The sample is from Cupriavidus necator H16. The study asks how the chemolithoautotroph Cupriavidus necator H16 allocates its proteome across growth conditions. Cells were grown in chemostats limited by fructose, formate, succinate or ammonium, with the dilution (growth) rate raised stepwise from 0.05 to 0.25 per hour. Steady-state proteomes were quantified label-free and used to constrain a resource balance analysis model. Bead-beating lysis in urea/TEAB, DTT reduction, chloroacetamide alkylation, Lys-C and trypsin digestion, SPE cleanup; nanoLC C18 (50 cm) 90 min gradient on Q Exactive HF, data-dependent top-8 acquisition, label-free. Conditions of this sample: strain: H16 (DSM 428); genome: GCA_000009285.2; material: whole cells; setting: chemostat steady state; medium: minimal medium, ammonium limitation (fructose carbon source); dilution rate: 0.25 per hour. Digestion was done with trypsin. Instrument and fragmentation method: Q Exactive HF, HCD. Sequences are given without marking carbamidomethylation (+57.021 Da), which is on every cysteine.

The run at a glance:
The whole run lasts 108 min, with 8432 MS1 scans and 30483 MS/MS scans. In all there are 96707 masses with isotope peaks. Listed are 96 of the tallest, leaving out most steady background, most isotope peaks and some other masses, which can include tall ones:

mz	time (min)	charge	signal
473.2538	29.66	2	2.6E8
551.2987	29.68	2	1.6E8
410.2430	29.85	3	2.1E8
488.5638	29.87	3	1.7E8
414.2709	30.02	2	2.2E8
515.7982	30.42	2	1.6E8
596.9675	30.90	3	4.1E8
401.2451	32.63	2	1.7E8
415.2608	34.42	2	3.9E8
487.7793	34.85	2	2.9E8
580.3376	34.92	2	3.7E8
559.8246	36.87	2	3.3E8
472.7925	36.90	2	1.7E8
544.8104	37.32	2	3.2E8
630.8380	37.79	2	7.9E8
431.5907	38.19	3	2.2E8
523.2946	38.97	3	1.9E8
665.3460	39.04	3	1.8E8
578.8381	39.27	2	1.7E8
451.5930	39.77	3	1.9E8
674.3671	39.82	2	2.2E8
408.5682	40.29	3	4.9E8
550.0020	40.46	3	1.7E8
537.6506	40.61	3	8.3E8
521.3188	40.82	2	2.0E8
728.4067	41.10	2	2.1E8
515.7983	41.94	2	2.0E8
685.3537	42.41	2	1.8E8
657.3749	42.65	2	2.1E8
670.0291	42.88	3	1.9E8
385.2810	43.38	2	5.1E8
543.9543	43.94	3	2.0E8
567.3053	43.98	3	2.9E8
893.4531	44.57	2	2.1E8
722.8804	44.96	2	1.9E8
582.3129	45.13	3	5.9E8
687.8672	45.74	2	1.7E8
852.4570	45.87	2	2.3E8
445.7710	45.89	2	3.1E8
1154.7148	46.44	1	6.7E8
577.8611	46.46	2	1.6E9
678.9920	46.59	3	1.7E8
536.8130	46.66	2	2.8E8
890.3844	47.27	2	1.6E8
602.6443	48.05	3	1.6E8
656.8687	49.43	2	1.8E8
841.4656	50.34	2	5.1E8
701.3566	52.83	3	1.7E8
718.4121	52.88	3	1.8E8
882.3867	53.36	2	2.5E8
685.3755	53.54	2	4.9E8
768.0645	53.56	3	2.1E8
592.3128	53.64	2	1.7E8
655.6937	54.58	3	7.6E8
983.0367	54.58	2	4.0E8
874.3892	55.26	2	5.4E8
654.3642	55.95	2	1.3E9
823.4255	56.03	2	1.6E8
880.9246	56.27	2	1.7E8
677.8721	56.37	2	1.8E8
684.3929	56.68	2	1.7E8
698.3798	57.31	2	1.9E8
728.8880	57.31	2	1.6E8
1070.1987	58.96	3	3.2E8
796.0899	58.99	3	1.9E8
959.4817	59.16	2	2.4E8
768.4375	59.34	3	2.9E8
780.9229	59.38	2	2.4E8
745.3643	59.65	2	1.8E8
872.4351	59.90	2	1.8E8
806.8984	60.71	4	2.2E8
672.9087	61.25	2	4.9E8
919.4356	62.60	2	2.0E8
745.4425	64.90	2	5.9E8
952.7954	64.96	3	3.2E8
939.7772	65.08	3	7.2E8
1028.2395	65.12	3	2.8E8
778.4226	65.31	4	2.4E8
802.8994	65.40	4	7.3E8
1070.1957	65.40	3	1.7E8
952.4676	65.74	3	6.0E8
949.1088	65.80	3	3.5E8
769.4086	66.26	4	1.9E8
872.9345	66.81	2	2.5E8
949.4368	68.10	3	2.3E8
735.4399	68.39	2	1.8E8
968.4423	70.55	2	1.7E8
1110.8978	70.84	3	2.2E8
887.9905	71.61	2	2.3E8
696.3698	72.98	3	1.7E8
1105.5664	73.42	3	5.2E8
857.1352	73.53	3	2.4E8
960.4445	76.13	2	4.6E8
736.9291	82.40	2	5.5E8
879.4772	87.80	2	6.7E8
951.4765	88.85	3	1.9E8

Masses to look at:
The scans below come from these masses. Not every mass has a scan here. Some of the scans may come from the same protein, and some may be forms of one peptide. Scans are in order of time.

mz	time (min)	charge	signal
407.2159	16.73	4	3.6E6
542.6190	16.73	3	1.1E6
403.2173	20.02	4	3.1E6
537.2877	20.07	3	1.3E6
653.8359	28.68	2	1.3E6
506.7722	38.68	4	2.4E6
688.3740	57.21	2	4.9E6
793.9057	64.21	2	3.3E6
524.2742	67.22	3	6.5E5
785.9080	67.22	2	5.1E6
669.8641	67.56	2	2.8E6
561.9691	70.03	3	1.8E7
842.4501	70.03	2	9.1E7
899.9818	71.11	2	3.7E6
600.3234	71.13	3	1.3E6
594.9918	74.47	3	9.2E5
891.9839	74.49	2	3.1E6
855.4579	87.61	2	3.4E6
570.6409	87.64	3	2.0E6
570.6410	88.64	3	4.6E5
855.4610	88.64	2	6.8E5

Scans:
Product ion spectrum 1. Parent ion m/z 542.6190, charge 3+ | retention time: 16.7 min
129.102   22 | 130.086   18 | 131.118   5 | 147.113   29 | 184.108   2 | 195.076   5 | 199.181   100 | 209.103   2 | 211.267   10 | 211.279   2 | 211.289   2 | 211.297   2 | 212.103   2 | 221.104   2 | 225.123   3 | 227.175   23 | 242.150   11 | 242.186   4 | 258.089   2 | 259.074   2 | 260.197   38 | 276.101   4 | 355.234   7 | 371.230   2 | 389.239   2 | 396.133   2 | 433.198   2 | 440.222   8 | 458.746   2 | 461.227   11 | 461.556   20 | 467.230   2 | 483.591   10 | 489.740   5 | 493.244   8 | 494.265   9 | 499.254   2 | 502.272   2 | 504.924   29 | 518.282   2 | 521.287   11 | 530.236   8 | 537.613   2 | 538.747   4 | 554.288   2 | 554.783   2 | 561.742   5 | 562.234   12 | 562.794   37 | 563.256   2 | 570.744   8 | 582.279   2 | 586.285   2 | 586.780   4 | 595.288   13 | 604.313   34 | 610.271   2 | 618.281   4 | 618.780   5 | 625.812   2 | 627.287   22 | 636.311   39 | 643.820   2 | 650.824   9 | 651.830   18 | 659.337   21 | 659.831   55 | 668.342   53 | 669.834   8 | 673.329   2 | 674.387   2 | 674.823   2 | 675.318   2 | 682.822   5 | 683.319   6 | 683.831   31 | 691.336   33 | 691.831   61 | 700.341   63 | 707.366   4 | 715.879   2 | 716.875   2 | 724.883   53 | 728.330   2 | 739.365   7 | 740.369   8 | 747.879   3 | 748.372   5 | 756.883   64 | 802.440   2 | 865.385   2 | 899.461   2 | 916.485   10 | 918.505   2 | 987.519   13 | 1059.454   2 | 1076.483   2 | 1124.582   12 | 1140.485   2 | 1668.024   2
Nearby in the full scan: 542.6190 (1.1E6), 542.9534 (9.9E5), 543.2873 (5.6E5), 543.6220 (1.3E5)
Annotated peaks: 147.113 [y1], 260.197 [y2], 389.239 [y3], 518.282 [y4], 674.387 [y5], 802.440 [y6], 916.485 [y7], 458.746 [y7^2], 987.519 [y8], 494.265 [y8^2], 1124.582 [y9], 562.794 [y9^2], 636.311 [y10^2], 700.341 [y11^2], 467.230 [y11^3], 756.883 [y12^2], 504.924 [y12^3], 227.175 [b2], 355.234 [b3], 502.272 [b4], 554.783 [b9^2], 683.831 [b11^2], 740.369 [b12^2], 129.102 [y1-H2O], 130.086 [y1-NH3], 242.186 [y2-H2O], 371.230 [y3-H2O], 899.461 [y7-NH3], 604.313 [y10-CH4SO^2], 668.342 [y11-CH4SO^2], 691.336 [y11-H2O^2], 691.831 [y11-NH3^2], 724.883 [y12-CH4SO^2], 747.879 [y12-H2O^2], 748.372 [y12-NH3^2], 674.823 [b11-H2O^2], 675.318 [b11-NH3^2], 199.181 [a2], 521.287 [p-CH4SO^3], 209.103 [internal HA], 242.150 [internal LQ], 276.101 [internal QM[Oxidation]]
Call: ILQM[Oxidation]HANQREEIK
Confidence in the match: 0.99
Close rivals: none found

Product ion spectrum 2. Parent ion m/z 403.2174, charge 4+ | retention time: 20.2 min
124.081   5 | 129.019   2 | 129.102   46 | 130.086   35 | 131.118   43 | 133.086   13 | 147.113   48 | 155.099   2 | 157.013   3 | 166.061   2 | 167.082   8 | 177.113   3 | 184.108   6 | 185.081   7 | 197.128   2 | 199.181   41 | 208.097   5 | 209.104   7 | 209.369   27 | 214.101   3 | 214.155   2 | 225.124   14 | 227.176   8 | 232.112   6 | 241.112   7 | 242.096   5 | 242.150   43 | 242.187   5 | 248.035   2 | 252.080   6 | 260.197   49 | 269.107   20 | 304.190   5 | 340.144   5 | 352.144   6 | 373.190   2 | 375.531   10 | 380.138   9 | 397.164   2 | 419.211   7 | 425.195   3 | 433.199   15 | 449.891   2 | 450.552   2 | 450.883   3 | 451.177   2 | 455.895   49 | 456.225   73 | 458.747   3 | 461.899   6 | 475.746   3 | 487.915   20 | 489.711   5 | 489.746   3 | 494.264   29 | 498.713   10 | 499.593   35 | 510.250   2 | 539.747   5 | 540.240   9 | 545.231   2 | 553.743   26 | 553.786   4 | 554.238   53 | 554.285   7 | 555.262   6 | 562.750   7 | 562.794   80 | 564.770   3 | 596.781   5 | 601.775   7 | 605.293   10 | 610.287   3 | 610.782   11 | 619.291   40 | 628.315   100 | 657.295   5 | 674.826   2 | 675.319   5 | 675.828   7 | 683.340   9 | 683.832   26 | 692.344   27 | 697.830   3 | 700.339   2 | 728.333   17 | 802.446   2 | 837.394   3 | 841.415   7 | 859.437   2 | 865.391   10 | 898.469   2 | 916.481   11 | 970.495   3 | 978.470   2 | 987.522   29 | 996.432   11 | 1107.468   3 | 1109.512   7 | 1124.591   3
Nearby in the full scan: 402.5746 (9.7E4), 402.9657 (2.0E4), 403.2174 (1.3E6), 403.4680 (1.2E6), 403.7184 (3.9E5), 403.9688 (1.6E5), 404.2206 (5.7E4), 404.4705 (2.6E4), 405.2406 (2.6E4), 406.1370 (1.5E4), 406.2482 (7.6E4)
Relative to scan 1, the neutral mass is about 15.99 Da lighter. The peaks in common include that scan's y2, y6, y7, y7^2, y8, y8^2, y9 and y9^2. Shifted by that mass, divided by the ion's charge: scan 1's b11^2 to 675.828, y10^2 to 628.315, y11^2 to 692.344, y11^3 to 461.899, y12^3 to 499.593.
Annotated peaks: 147.113 [y1], 260.197 [y2], 802.446 [y6], 916.481 [y7], 458.747 [y7^2], 987.522 [y8], 494.264 [y8^2], 1124.591 [y9], 562.794 [y9^2], 375.531 [y9^3], 628.315 [y10^2], 419.211 [y10^3], 692.344 [y11^2], 461.899 [y11^3], 499.593 [y12^3], 227.176 [b2], 675.828 [b11^2], 129.102 [y1-H2O], 130.086 [y1-NH3], 242.187 [y2-H2O], 898.469 [y7-H2O], 970.495 [y8-NH3], 553.786 [y9-H2O^2], 554.285 [y9-NH3^2], 683.340 [y11-H2O^2], 683.832 [y11-NH3^2], 199.181 [a2], 209.104 [internal HA], 214.155 [internal LQ-CO], 241.112 [internal MH-CO], 242.150 [internal LQ], 269.107 [internal MH], 340.144 [internal MHA], 373.190 [internal LQM], 397.164 [internal QMH], 510.250 [internal LQMH]
Call: ILQMHANQREEIK
Confidence in the match: 0.99
Close rivals: none found

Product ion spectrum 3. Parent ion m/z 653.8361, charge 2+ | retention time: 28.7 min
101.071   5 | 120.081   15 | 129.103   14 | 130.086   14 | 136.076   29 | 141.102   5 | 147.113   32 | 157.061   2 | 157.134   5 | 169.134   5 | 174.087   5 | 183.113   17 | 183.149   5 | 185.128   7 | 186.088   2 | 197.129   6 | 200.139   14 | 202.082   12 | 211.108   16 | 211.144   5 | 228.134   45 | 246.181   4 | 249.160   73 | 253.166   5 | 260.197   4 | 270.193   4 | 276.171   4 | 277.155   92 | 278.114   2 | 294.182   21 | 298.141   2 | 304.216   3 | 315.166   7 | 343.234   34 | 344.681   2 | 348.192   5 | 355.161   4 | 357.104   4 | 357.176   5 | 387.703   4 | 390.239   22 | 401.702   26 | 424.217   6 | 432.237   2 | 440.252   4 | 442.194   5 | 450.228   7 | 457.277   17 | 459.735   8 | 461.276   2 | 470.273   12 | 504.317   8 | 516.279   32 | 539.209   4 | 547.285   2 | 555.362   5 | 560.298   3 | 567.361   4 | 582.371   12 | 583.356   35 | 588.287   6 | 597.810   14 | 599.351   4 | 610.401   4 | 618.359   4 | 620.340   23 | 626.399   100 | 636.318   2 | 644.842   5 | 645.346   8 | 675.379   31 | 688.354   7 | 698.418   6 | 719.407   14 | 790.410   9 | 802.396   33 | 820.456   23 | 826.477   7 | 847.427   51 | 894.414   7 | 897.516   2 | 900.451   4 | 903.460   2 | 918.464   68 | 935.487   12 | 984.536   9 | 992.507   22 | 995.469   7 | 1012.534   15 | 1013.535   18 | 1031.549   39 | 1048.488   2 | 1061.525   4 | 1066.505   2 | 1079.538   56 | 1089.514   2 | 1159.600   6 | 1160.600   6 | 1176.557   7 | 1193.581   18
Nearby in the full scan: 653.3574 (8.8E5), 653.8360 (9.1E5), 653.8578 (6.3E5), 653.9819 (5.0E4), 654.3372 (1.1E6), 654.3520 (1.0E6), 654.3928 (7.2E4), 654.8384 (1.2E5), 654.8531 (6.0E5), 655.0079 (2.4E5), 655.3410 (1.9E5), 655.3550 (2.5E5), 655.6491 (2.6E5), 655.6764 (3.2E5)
Annotated peaks: 147.113 [y1], 246.181 [y2], 343.234 [y3], 457.277 [y4], 620.340 [y5], 719.407 [y6], 820.456 [y7], 935.487 [y8], 992.507 [y9], 1079.538 [y10], 1193.581 [y11], 228.134 [b2], 315.166 [b3], 129.103 [y1-H2O], 130.086 [y1-NH3], 440.252 [y4-NH3], 918.464 [y8-NH3], 459.735 [y8-NH3^2], 1061.525 [y10-H2O], 1176.557 [y11-NH3], 588.287 [y11-H2O^2], 211.108 [b2-NH3], 298.141 [b3-NH3], 355.161 [b4-NH3], 200.139 [a2], 136.076 [imm Y]
Call: INSGDTVYNPVK
Confidence in the match: 0.99
Close rivals: none found
Further peaks fit a co-eluting peptide: RFQQQNPLFK (2+, m/z 653.36): 294.182 [y2], 432.237 [b3], 504.317 [y4], 560.298 [b4], 618.359 [y5], 688.354 [b5], 802.396 [b6], 1012.534 [b8], 1159.600 [b9]

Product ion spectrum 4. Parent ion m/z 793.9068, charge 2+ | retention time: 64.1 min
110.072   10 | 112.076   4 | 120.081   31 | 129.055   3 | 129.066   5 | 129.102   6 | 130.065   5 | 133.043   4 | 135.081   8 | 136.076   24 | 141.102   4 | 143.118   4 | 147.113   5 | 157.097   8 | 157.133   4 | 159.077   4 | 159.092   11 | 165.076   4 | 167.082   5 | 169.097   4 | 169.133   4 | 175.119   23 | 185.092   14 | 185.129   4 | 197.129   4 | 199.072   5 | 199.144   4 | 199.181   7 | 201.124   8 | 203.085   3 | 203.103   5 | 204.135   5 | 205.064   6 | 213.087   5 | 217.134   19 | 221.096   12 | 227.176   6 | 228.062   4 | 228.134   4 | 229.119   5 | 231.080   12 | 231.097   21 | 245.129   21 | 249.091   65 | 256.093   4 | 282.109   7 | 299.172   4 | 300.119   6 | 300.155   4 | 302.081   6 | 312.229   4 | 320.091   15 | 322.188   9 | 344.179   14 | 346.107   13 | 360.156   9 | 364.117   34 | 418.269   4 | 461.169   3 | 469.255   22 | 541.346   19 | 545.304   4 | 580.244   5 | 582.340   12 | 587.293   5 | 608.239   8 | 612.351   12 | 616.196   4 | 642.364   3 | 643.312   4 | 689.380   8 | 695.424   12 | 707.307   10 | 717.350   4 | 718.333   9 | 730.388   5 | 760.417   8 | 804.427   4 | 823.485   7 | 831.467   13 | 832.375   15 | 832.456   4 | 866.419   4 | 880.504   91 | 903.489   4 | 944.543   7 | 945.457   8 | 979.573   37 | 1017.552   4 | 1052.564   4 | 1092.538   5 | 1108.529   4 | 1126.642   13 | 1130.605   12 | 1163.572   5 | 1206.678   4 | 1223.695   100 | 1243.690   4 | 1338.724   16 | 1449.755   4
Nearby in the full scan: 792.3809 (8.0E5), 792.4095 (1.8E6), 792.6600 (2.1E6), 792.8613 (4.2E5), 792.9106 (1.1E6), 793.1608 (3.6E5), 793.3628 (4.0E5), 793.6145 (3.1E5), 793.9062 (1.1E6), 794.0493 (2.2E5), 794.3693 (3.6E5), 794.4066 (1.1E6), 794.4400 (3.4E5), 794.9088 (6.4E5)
Annotated peaks: 175.119 [y1], 322.188 [y2], 469.255 [y3], 582.340 [y4], 695.424 [y5], 823.485 [y6], 880.504 [y7], 979.573 [y8], 1126.642 [y9], 1223.695 [y10], 612.351 [y10^2], 1338.724 [y11], 249.091 [b2], 364.117 [b3], 461.169 [b4], 608.239 [b5], 707.307 [b6], 1206.678 [y10-NH3], 185.092 [b2-CH4SO], 231.080 [b2-H2O], 300.119 [b3-CH4SO], 346.107 [b3-H2O], 643.312 [b6-CH4SO], 221.096 [a2], 580.244 [a5], 129.102 [internal VG-CO], 157.097 [internal VG], 199.181 [internal LI-CO], 213.087 [internal DP], 217.134 [internal PF-CO], 227.176 [internal LI], 245.129 [internal PF], 299.172 [internal GQL], 360.156 [internal DPF], 642.364 [internal PFVGQL], 120.081 [imm F]
Call: M[Oxidation]TDPFVGQLIFFR
Confidence in the match: 0.99
Close rivals: none found

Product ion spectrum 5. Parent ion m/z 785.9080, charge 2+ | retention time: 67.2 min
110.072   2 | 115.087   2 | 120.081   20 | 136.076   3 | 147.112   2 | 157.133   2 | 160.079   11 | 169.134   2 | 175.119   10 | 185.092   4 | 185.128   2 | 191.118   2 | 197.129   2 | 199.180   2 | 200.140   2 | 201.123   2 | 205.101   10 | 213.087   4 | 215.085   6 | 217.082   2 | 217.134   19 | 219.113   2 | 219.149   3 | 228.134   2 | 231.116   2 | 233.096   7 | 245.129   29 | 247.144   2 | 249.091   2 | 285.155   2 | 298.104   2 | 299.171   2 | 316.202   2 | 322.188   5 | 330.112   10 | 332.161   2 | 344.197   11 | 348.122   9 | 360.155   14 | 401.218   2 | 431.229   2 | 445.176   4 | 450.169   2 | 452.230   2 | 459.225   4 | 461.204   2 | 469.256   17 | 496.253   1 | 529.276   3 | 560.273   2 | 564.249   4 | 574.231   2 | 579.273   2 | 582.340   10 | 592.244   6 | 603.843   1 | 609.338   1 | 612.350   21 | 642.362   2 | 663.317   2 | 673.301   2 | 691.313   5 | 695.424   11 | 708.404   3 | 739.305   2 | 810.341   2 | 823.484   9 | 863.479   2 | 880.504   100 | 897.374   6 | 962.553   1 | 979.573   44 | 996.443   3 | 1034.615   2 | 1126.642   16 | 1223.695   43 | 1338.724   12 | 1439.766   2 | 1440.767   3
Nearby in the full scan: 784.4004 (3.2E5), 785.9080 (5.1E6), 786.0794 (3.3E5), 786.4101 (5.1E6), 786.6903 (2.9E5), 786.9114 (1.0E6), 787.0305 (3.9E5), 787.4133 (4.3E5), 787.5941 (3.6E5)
Against scan 4, the neutral mass is about 16.00 Da lighter. The peaks in common include that scan's y5, y6, y7, y8, y9, y10, y10^2 and y11. Shifted by that mass: scan 4's b2 to 233.096, b3 to 348.122, b4 to 445.176, b5 to 592.244, b6 to 691.313.
Annotated peaks: 175.119 [y1], 322.188 [y2], 469.256 [y3], 582.340 [y4], 695.424 [y5], 823.484 [y6], 880.504 [y7], 979.573 [y8], 1126.642 [y9], 1223.695 [y10], 612.350 [y10^2], 1338.724 [y11], 1439.766 [y12], 233.096 [b2], 348.122 [b3], 445.176 [b4], 592.244 [b5], 691.313 [b6], 452.230 [y3-NH3], 863.479 [y7-NH3], 962.553 [y8-NH3], 603.843 [y10-NH3^2], 215.085 [b2-H2O], 330.112 [b3-H2O], 574.231 [b5-H2O], 673.301 [b6-H2O], 205.101 [a2], 564.249 [a5], 663.317 [a6], 185.092 [internal DP-CO], 213.087 [internal DP], 217.082 [internal TD], 217.134 [internal PF-CO], 219.149 [internal FV-CO], 245.129 [internal PF], 247.144 [internal FV], 285.155 [internal VGQ], 299.171 [internal GQL], 344.197 [internal PFV], 360.155 [internal DPF], 401.218 [internal PFVG], 459.225 [internal DPFV], 461.204 [internal TDPF], 529.276 [internal PFVGQ], 642.362 [internal PFVGQL], 120.081 [imm F], 1440.767 [y12 isotope]
Call: MTDPFVGQLIFFR
Confidence in the match: 0.99
Close rivals: none found

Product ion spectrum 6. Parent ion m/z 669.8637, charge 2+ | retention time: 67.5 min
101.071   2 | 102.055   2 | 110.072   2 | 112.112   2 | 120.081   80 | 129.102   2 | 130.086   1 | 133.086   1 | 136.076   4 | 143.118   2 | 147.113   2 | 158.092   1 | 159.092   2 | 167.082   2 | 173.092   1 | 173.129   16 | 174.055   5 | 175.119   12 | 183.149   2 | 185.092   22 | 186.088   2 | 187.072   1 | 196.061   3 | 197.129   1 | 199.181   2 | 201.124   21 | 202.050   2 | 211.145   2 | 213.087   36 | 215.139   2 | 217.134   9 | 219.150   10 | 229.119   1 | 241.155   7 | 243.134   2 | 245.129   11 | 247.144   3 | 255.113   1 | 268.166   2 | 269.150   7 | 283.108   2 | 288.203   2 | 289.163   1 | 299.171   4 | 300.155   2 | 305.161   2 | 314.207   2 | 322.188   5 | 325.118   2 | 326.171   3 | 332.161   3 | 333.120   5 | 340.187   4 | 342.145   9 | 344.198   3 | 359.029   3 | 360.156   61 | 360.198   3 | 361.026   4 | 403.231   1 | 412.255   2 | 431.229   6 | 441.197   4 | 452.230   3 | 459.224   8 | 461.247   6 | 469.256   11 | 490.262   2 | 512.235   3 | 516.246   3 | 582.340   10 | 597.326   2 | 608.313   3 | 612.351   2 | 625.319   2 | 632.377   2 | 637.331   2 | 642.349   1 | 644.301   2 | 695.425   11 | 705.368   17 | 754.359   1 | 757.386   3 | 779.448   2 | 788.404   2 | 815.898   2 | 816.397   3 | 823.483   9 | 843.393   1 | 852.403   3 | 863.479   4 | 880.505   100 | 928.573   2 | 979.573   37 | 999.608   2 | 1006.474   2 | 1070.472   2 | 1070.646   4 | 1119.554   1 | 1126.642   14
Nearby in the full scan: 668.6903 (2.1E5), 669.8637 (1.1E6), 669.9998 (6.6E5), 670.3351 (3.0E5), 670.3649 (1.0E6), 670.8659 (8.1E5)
Relative to scan 5, this peptide measures about 232.09 Da lighter. Shared peaks include scan 5's y3, y4, y5, y6, y7, y8, y9 and y10^2. Shifted by that mass: scan 5's b4 to 213.087 (b2 here), b5 to 360.156 (b3 here), b6 to 459.224 (b4 here).
Annotated peaks: 175.119 [y1], 322.188 [y2], 469.256 [y3], 582.340 [y4], 695.425 [y5], 823.483 [y6], 880.505 [y7], 979.573 [y8], 1126.642 [y9], 612.351 [y10^2], 213.087 [b2], 360.156 [b3], 459.224 [b4], 516.246 [b5], 644.301 [b6], 757.386 [b7], 158.092 [y1-NH3], 305.161 [y2-NH3], 452.230 [y3-NH3], 863.479 [y7-NH3], 342.145 [b3-H2O], 185.092 [a2], 332.161 [a3], 431.229 [a4], 186.088 [internal GQ], 217.134 [internal PF-CO], 219.150 [internal FV-CO], 245.129 [internal PF], 247.144 [internal FV], 299.171 [internal GQL], 344.198 [internal PFV], 412.255 [internal GQLI], 101.071 [imm Q], 120.081 [imm F]
Call: DPFVGQLIFFR
Confidence in the match: 0.99
Close rivals: none found

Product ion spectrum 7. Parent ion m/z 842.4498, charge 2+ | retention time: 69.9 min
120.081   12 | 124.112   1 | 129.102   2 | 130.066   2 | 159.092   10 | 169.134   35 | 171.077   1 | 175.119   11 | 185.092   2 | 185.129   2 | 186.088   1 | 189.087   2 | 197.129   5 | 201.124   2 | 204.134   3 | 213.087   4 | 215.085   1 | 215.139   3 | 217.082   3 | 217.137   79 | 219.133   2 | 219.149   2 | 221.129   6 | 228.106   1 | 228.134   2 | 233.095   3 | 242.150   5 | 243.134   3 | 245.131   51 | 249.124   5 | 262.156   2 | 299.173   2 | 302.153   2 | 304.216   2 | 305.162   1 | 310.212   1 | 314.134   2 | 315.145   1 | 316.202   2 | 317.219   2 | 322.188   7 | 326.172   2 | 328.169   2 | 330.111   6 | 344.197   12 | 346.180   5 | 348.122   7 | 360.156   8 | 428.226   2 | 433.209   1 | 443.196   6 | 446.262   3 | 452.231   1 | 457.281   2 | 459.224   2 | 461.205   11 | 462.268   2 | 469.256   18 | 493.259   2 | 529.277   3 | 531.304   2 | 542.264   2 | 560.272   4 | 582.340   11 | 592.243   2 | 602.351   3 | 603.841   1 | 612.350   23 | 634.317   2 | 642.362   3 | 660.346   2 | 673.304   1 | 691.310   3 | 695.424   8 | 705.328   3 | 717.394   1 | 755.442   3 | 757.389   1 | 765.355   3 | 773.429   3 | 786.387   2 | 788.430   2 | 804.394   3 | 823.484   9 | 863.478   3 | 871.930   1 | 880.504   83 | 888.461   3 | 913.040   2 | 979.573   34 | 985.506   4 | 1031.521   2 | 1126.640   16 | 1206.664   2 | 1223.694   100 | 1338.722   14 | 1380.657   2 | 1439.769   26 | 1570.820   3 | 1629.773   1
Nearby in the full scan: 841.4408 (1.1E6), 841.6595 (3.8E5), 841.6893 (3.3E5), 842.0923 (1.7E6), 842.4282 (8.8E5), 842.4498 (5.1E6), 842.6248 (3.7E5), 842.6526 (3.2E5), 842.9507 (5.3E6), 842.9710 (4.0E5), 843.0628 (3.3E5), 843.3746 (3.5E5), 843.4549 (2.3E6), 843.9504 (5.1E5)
Relative to scan 5, the neutral mass is about 113.08 Da heavier. The peaks in common include that scan's y6, y7, y8, y9, y10, y10^2, y11 and y12. Shifted by that mass: scan 5's b2 to 346.180 (b3 here), b3 to 461.205 (b4 here), b5 to 705.328 (b6 here), b6 to 804.394 (b7 here).
Annotated peaks: 175.119 [y1], 322.188 [y2], 469.256 [y3], 582.340 [y4], 695.424 [y5], 823.484 [y6], 880.504 [y7], 979.573 [y8], 1126.640 [y9], 1223.694 [y10], 612.350 [y10^2], 1338.722 [y11], 1439.769 [y12], 1570.820 [y13], 245.131 [b2], 346.180 [b3], 461.205 [b4], 705.328 [b6], 804.394 [b7], 305.162 [y2-NH3], 452.231 [y3-NH3], 863.478 [y7-NH3], 1206.664 [y10-NH3], 603.841 [y10-NH3^2], 328.169 [b3-H2O], 443.196 [b4-H2O], 786.387 [b7-H2O], 217.137 [a2], 433.209 [a4], 185.092 [internal DP-CO], 186.088 [internal GQ], 189.087 [internal TD-CO], 213.087 [internal DP], 215.085 [internal MT-H2O], 217.082 [internal TD], 233.095 [internal MT], 242.150 [internal QL], 299.173 [internal GQL], 314.134 [internal TDP], 330.111 [internal MTD-H2O], 344.197 [internal PFV], 348.122 [internal MTD], 360.156 [internal DPF], 459.224 [internal DPFV], 529.277 [internal PFVGQ], 642.362 [internal PFVGQL], 120.081 [imm F]
Call: IMTDPFVGQLIFFR
Confidence in the match: 0.99
Close rivals: none found
Further peaks fit a co-eluting peptide: TFVQGALWQINSFDQWGVELGK (3+, m/z 841.76): 204.134 [y2], 249.124 [b2], 317.219 [y3], 446.262 [y4], 602.351 [y6], 717.394 [b7], 788.430 [y7], 1031.521 [y9]

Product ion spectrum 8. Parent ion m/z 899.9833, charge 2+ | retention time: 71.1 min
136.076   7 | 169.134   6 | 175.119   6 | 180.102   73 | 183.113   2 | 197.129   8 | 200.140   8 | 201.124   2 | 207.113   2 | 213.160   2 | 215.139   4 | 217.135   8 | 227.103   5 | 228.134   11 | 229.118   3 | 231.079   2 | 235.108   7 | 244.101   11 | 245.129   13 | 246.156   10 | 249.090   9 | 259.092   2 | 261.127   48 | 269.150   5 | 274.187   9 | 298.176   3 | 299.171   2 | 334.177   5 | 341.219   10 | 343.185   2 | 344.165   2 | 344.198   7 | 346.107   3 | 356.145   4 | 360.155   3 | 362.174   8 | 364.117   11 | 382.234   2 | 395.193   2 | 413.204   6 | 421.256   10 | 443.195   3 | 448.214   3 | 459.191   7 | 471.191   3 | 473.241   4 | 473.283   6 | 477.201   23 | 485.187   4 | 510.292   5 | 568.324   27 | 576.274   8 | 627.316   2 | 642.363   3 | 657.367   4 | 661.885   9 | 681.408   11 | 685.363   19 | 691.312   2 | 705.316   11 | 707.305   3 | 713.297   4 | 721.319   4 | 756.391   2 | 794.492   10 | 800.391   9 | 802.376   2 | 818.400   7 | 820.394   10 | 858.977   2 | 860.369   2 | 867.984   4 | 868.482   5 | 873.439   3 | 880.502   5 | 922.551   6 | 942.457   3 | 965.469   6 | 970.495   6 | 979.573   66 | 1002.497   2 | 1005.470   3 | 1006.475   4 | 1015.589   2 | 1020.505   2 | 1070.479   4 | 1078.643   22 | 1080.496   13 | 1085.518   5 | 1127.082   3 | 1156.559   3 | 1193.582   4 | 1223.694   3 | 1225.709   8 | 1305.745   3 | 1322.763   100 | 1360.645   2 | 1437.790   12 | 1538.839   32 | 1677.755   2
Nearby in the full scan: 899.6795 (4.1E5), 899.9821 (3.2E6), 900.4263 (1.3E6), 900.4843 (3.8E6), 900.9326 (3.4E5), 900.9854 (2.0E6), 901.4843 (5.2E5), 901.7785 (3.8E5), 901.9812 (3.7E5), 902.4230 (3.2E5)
Relative to scan 4, this peptide measures about 212.15 Da heavier. Shifted by that mass: scan 4's b5 to 820.394 (b7 here), y3 to 681.408 (y5 here), y4 to 794.492 (y6 here).
Annotated peaks: 274.187 [y2], 421.256 [y3], 568.324 [y4], 681.408 [y5], 794.492 [y6], 922.551 [y7], 979.573 [y8], 1078.643 [y9], 1225.709 [y10], 1322.763 [y11], 661.885 [y11^2], 1437.790 [y12], 1538.839 [y13], 261.127 [b2], 362.174 [b3], 477.201 [b4], 721.319 [b6], 820.394 [b7], 1005.470 [b9], 1305.745 [y11-NH3], 197.129 [b2-CH4SO], 298.176 [b3-CH4SO], 344.165 [b3-H2O], 413.204 [b4-CH4SO], 459.191 [b4-H2O], 756.391 [b7-CH4SO], 802.376 [b7-H2O], 334.177 [a3], 867.984 [p-CH4SO^2], 217.135 [internal PF-CO], 231.079 [internal M[Oxidation]T-H2O], 245.129 [internal PF], 249.090 [internal M[Oxidation]T], 299.171 [internal GQL], 344.198 [internal PFV], 346.107 [internal M[Oxidation]TD-H2O], 360.155 [internal DPF], 364.117 [internal M[Oxidation]TD], 642.363 [internal PFVGQL], 868.482 [p-CH4SO^2 isotope]
Call: IM[Oxidation]TDPFVGQLIFFRV
Confidence in the match: 0.99
Close rivals: none found

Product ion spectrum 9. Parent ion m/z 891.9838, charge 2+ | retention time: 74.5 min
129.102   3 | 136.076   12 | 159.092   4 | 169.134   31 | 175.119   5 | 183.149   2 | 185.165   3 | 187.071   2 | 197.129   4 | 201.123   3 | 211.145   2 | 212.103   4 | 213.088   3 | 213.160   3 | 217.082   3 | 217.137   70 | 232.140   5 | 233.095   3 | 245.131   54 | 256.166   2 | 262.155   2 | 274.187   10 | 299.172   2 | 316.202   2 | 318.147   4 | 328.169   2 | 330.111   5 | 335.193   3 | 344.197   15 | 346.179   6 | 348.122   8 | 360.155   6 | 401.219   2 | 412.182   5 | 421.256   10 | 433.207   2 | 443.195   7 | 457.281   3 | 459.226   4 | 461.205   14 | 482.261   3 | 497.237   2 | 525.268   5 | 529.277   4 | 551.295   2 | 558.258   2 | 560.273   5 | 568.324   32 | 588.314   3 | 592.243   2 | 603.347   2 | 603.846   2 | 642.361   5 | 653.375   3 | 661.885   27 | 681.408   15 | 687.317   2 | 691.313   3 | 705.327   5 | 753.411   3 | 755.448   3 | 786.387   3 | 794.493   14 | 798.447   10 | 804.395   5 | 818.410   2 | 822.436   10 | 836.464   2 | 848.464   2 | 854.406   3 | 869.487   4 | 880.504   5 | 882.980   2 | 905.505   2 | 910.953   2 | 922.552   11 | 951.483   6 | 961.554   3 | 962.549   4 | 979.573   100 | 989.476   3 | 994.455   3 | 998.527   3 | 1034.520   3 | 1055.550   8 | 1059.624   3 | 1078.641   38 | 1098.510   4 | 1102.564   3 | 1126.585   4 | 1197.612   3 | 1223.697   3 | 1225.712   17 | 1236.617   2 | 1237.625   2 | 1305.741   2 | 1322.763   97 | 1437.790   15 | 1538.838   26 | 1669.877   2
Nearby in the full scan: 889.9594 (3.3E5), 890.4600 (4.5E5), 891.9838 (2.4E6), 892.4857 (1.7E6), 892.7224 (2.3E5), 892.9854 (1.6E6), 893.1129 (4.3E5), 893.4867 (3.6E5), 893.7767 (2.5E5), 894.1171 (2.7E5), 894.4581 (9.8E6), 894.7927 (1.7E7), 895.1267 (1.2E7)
Compared with scan 8, the neutral mass is about 16.00 Da lighter. Recurring here: scan 8's y7, y8, y9, y10, y11, y11^2, y12 and y13. Moved by the same mass: that scan's b2 to 245.131, b3 to 346.179, b4 to 461.205, b6 to 705.327, b7 to 804.395.
Annotated peaks: 274.187 [y2], 421.256 [y3], 568.324 [y4], 681.408 [y5], 794.493 [y6], 922.552 [y7], 979.573 [y8], 1078.641 [y9], 1225.712 [y10], 1322.763 [y11], 661.885 [y11^2], 1437.790 [y12], 1538.838 [y13], 1669.877 [y14], 245.131 [b2], 346.179 [b3], 461.205 [b4], 558.258 [b5], 705.327 [b6], 804.395 [b7], 989.476 [b9], 1102.564 [b10], 551.295 [y4-NH3], 962.549 [y8-NH3], 1305.741 [y11-NH3], 653.375 [y11-NH3^2], 328.169 [b3-H2O], 443.195 [b4-H2O], 687.317 [b6-H2O], 786.387 [b7-H2O], 217.137 [a2], 882.980 [p-H2O^2], 213.088 [internal DP], 217.082 [internal TD], 233.095 [internal MT], 299.172 [internal GQL], 330.111 [internal MTD-H2O], 344.197 [internal PFV], 348.122 [internal MTD], 360.155 [internal DPF], 401.219 [internal PFVG], 459.226 [internal DPFV], 529.277 [internal PFVGQ], 642.361 [internal PFVGQL]
Call: IMTDPFVGQLIFFRV
Confidence in the match: 0.99
Close rivals: none found

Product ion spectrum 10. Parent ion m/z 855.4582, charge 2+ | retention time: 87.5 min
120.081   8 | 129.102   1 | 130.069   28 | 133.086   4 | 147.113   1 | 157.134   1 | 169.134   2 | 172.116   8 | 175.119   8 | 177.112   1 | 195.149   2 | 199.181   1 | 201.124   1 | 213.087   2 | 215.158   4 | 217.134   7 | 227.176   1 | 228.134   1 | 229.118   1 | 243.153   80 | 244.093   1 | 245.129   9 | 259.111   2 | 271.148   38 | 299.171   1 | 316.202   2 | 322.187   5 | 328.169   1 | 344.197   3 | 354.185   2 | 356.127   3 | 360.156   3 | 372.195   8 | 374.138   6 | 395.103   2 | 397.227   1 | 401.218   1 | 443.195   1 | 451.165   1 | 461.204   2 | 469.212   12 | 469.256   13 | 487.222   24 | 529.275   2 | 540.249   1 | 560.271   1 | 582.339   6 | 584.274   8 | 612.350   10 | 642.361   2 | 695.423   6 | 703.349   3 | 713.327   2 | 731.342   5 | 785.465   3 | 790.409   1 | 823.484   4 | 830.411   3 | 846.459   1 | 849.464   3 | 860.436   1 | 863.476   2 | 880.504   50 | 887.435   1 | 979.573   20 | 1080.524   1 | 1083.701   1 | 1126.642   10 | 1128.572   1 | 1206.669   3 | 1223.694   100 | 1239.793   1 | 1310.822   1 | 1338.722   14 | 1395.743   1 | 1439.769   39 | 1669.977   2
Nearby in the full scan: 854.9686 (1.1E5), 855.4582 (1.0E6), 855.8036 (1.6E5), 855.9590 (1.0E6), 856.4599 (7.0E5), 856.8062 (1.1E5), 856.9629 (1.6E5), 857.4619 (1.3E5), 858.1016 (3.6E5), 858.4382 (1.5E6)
Compared with scan 7, this peptide measures about 26.02 Da heavier. Recurring here: scan 7's y6, y7, y8, y9, y10, y10^2, y11 and y12. Moved by the same mass: scan 7's b2 to 271.148, b3 to 372.195, b4 to 487.222, b6 to 731.342, b7 to 830.411.
Annotated peaks: 175.119 [y1], 322.187 [y2], 469.256 [y3], 582.339 [y4], 695.423 [y5], 823.484 [y6], 880.504 [y7], 979.573 [y8], 1126.642 [y9], 1223.694 [y10], 612.350 [y10^2], 1338.722 [y11], 1439.769 [y12], 271.148 [b2], 372.195 [b3], 487.222 [b4], 584.274 [b5], 731.342 [b6], 830.411 [b7], 887.435 [b8], 1128.572 [b10], 863.476 [y7-NH3], 1206.669 [y10-NH3], 354.185 [b3-H2O], 469.212 [b4-H2O], 713.327 [b6-H2O], 243.153 [a2], 344.197 [a3], 703.349 [a6], 846.459 [p-H2O^2], 199.181 [internal LI-CO], 213.087 [internal DP], 217.134 [internal PF-CO], 227.176 [internal LI], 245.129 [internal PF], 299.171 [internal GQL], 360.156 [internal DPF], 401.218 [internal PFVG], 461.204 [internal TDPF], 529.275 [internal PFVGQ], 642.361 [internal PFVGQL], 120.081 [imm F]
Call: [Delta:H(2)C(2)]-IMTDPFVGQLIFFR
Confidence in the match: 0.85
Close rivals: another sequence or form 0.15

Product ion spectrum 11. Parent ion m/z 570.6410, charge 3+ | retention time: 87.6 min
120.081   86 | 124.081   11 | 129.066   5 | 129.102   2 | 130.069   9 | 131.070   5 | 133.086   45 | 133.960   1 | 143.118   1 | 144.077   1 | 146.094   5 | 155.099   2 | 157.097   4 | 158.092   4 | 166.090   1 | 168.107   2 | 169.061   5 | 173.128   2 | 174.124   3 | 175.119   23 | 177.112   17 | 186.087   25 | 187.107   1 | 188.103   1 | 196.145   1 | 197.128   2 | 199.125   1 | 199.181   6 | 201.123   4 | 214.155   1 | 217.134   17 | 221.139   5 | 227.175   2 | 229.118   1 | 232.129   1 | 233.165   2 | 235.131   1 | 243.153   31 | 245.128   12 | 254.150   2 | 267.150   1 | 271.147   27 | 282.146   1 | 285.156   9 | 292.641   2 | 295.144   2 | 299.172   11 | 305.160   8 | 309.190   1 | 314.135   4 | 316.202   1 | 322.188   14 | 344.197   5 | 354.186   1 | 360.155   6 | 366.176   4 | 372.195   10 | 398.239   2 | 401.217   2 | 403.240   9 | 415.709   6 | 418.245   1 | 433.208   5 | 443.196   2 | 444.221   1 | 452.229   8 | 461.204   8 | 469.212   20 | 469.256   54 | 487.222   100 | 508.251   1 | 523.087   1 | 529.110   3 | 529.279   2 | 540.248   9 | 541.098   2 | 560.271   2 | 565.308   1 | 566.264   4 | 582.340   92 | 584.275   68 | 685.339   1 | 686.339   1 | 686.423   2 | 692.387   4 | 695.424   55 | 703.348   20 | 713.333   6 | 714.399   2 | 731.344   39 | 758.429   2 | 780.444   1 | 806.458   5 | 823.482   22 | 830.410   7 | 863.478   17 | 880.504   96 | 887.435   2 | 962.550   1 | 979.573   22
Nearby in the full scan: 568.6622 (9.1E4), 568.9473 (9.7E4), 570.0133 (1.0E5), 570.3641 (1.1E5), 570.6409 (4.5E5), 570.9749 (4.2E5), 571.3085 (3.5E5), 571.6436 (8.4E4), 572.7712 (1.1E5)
The same neutral mass as scan 10, at another charge and at about the same time. The peaks in common include scan 10's y1, y2, y3, y4, y5, y6, y7 and y8.
Annotated peaks: 175.119 [y1], 322.188 [y2], 469.256 [y3], 235.131 [y3^2], 582.340 [y4], 695.424 [y5], 823.482 [y6], 880.504 [y7], 979.573 [y8], 271.147 [b2], 372.195 [b3], 487.222 [b4], 584.275 [b5], 731.344 [b6], 830.410 [b7], 887.435 [b8], 158.092 [y1-NH3], 305.160 [y2-NH3], 452.229 [y3-NH3], 565.308 [y4-NH3], 806.458 [y6-NH3], 863.478 [y7-NH3], 962.550 [y8-NH3], 354.186 [b3-H2O], 469.212 [b4-H2O], 566.264 [b5-H2O], 713.333 [b6-H2O], 243.153 [a2], 344.197 [a3], 703.348 [a6], 129.102 [internal VG-CO], 157.097 [internal VG], 186.087 [internal GQ], 199.181 [internal LI-CO], 217.134 [internal PF-CO], 227.175 [internal LI], 245.128 [internal PF], 267.150 [internal FF-CO], 285.156 [internal VGQ], 295.144 [internal FF], 299.172 [internal GQL], 314.135 [internal TDP], 360.155 [internal DPF], 398.239 [internal VGQL], 401.217 [internal PFVG], 461.204 [internal TDPF], 529.279 [internal PFVGQ], 120.081 [imm F]
Call: [Delta:H(2)C(2)]-IMTDPFVGQLIFFR
Confidence in the match: 0.90
Close rivals: none found

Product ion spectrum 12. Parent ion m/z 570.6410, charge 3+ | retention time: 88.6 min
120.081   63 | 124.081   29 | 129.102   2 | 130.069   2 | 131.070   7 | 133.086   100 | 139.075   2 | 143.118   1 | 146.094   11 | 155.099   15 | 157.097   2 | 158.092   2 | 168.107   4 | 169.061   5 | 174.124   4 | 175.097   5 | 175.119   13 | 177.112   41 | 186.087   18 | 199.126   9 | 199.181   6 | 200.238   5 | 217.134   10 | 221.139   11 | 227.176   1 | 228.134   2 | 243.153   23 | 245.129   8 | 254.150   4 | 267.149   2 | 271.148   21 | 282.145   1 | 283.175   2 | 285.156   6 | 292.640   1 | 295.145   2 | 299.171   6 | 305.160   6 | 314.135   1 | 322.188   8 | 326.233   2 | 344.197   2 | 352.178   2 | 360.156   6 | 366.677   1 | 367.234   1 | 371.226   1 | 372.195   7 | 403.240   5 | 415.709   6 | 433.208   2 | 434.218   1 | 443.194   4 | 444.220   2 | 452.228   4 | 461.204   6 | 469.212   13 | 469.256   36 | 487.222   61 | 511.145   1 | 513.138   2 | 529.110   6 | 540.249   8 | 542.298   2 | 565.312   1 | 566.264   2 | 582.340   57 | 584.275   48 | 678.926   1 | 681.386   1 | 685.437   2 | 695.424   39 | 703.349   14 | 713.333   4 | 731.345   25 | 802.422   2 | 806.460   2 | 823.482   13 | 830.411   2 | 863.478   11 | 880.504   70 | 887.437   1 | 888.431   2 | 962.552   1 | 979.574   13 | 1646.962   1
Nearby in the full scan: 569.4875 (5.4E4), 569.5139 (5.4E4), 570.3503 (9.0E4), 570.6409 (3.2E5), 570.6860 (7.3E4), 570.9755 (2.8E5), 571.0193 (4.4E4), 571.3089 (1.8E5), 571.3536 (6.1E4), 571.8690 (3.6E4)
Same precursor as scan 11. The peaks in common include that scan's y1, y2, y3, y4, y5, y6, y7 and y8.
Annotated peaks: 175.119 [y1], 322.188 [y2], 469.256 [y3], 582.340 [y4], 695.424 [y5], 823.482 [y6], 880.504 [y7], 979.574 [y8], 271.148 [b2], 372.195 [b3], 487.222 [b4], 584.275 [b5], 731.345 [b6], 830.411 [b7], 887.437 [b8], 158.092 [y1-NH3], 305.160 [y2-NH3], 452.228 [y3-NH3], 565.312 [y4-NH3], 806.460 [y6-NH3], 863.478 [y7-NH3], 962.552 [y8-NH3], 469.212 [b4-H2O], 566.264 [b5-H2O], 713.333 [b6-H2O], 243.153 [a2], 344.197 [a3], 703.349 [a6], 802.422 [a7], 129.102 [internal VG-CO], 157.097 [internal VG], 186.087 [internal GQ], 199.181 [internal LI-CO], 217.134 [internal PF-CO], 227.176 [internal LI], 245.129 [internal PF], 267.149 [internal FF-CO], 285.156 [internal VGQ], 295.145 [internal FF], 299.171 [internal GQL], 314.135 [internal TDP], 360.156 [internal DPF], 461.204 [internal TDPF], 120.081 [imm F]
Call: [Delta:H(2)C(2)]-IMTDPFVGQLIFFR
Confidence in the match: 0.90
Close rivals: none found

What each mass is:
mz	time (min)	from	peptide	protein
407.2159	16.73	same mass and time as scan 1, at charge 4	ILQM[Oxidation]HANQREEIK	fusA
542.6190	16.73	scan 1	ILQM[Oxidation]HANQREEIK	fusA
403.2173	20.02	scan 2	ILQMHANQREEIK	fusA
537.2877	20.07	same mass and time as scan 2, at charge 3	ILQMHANQREEIK	fusA
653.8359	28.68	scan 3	INSGDTVYNPVK	fusA
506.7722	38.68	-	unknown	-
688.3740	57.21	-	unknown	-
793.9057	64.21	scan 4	M[Oxidation]TDPFVGQLIFFR	fusA
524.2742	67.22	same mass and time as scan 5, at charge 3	MTDPFVGQLIFFR	fusA
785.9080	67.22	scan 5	MTDPFVGQLIFFR	fusA
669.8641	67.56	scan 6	DPFVGQLIFFR	fusA
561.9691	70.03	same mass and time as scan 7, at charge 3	IMTDPFVGQLIFFR	fusA
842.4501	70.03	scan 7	IMTDPFVGQLIFFR	fusA
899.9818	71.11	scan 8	IM[Oxidation]TDPFVGQLIFFRV	fusA
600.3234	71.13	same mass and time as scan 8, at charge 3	IM[Oxidation]TDPFVGQLIFFRV	fusA
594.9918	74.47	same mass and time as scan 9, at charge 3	IMTDPFVGQLIFFRV	fusA
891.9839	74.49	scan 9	IMTDPFVGQLIFFRV	fusA
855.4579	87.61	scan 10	[Delta:H(2)C(2)]-IMTDPFVGQLIFFR	fusA
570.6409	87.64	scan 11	[Delta:H(2)C(2)]-IMTDPFVGQLIFFR	fusA
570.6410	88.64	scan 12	[Delta:H(2)C(2)]-IMTDPFVGQLIFFR	fusA
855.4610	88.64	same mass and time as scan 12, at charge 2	[Delta:H(2)C(2)]-IMTDPFVGQLIFFR	fusA

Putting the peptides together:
- Scans 1, 2, 3, 4, 5, 6, 7, 8, 9, 10, 11 and 12: 6 peptides of Elongation factor G (fusA, Q0K611). These scans cover residues 324-338, 343-354 and 363-375 of its 702 residues.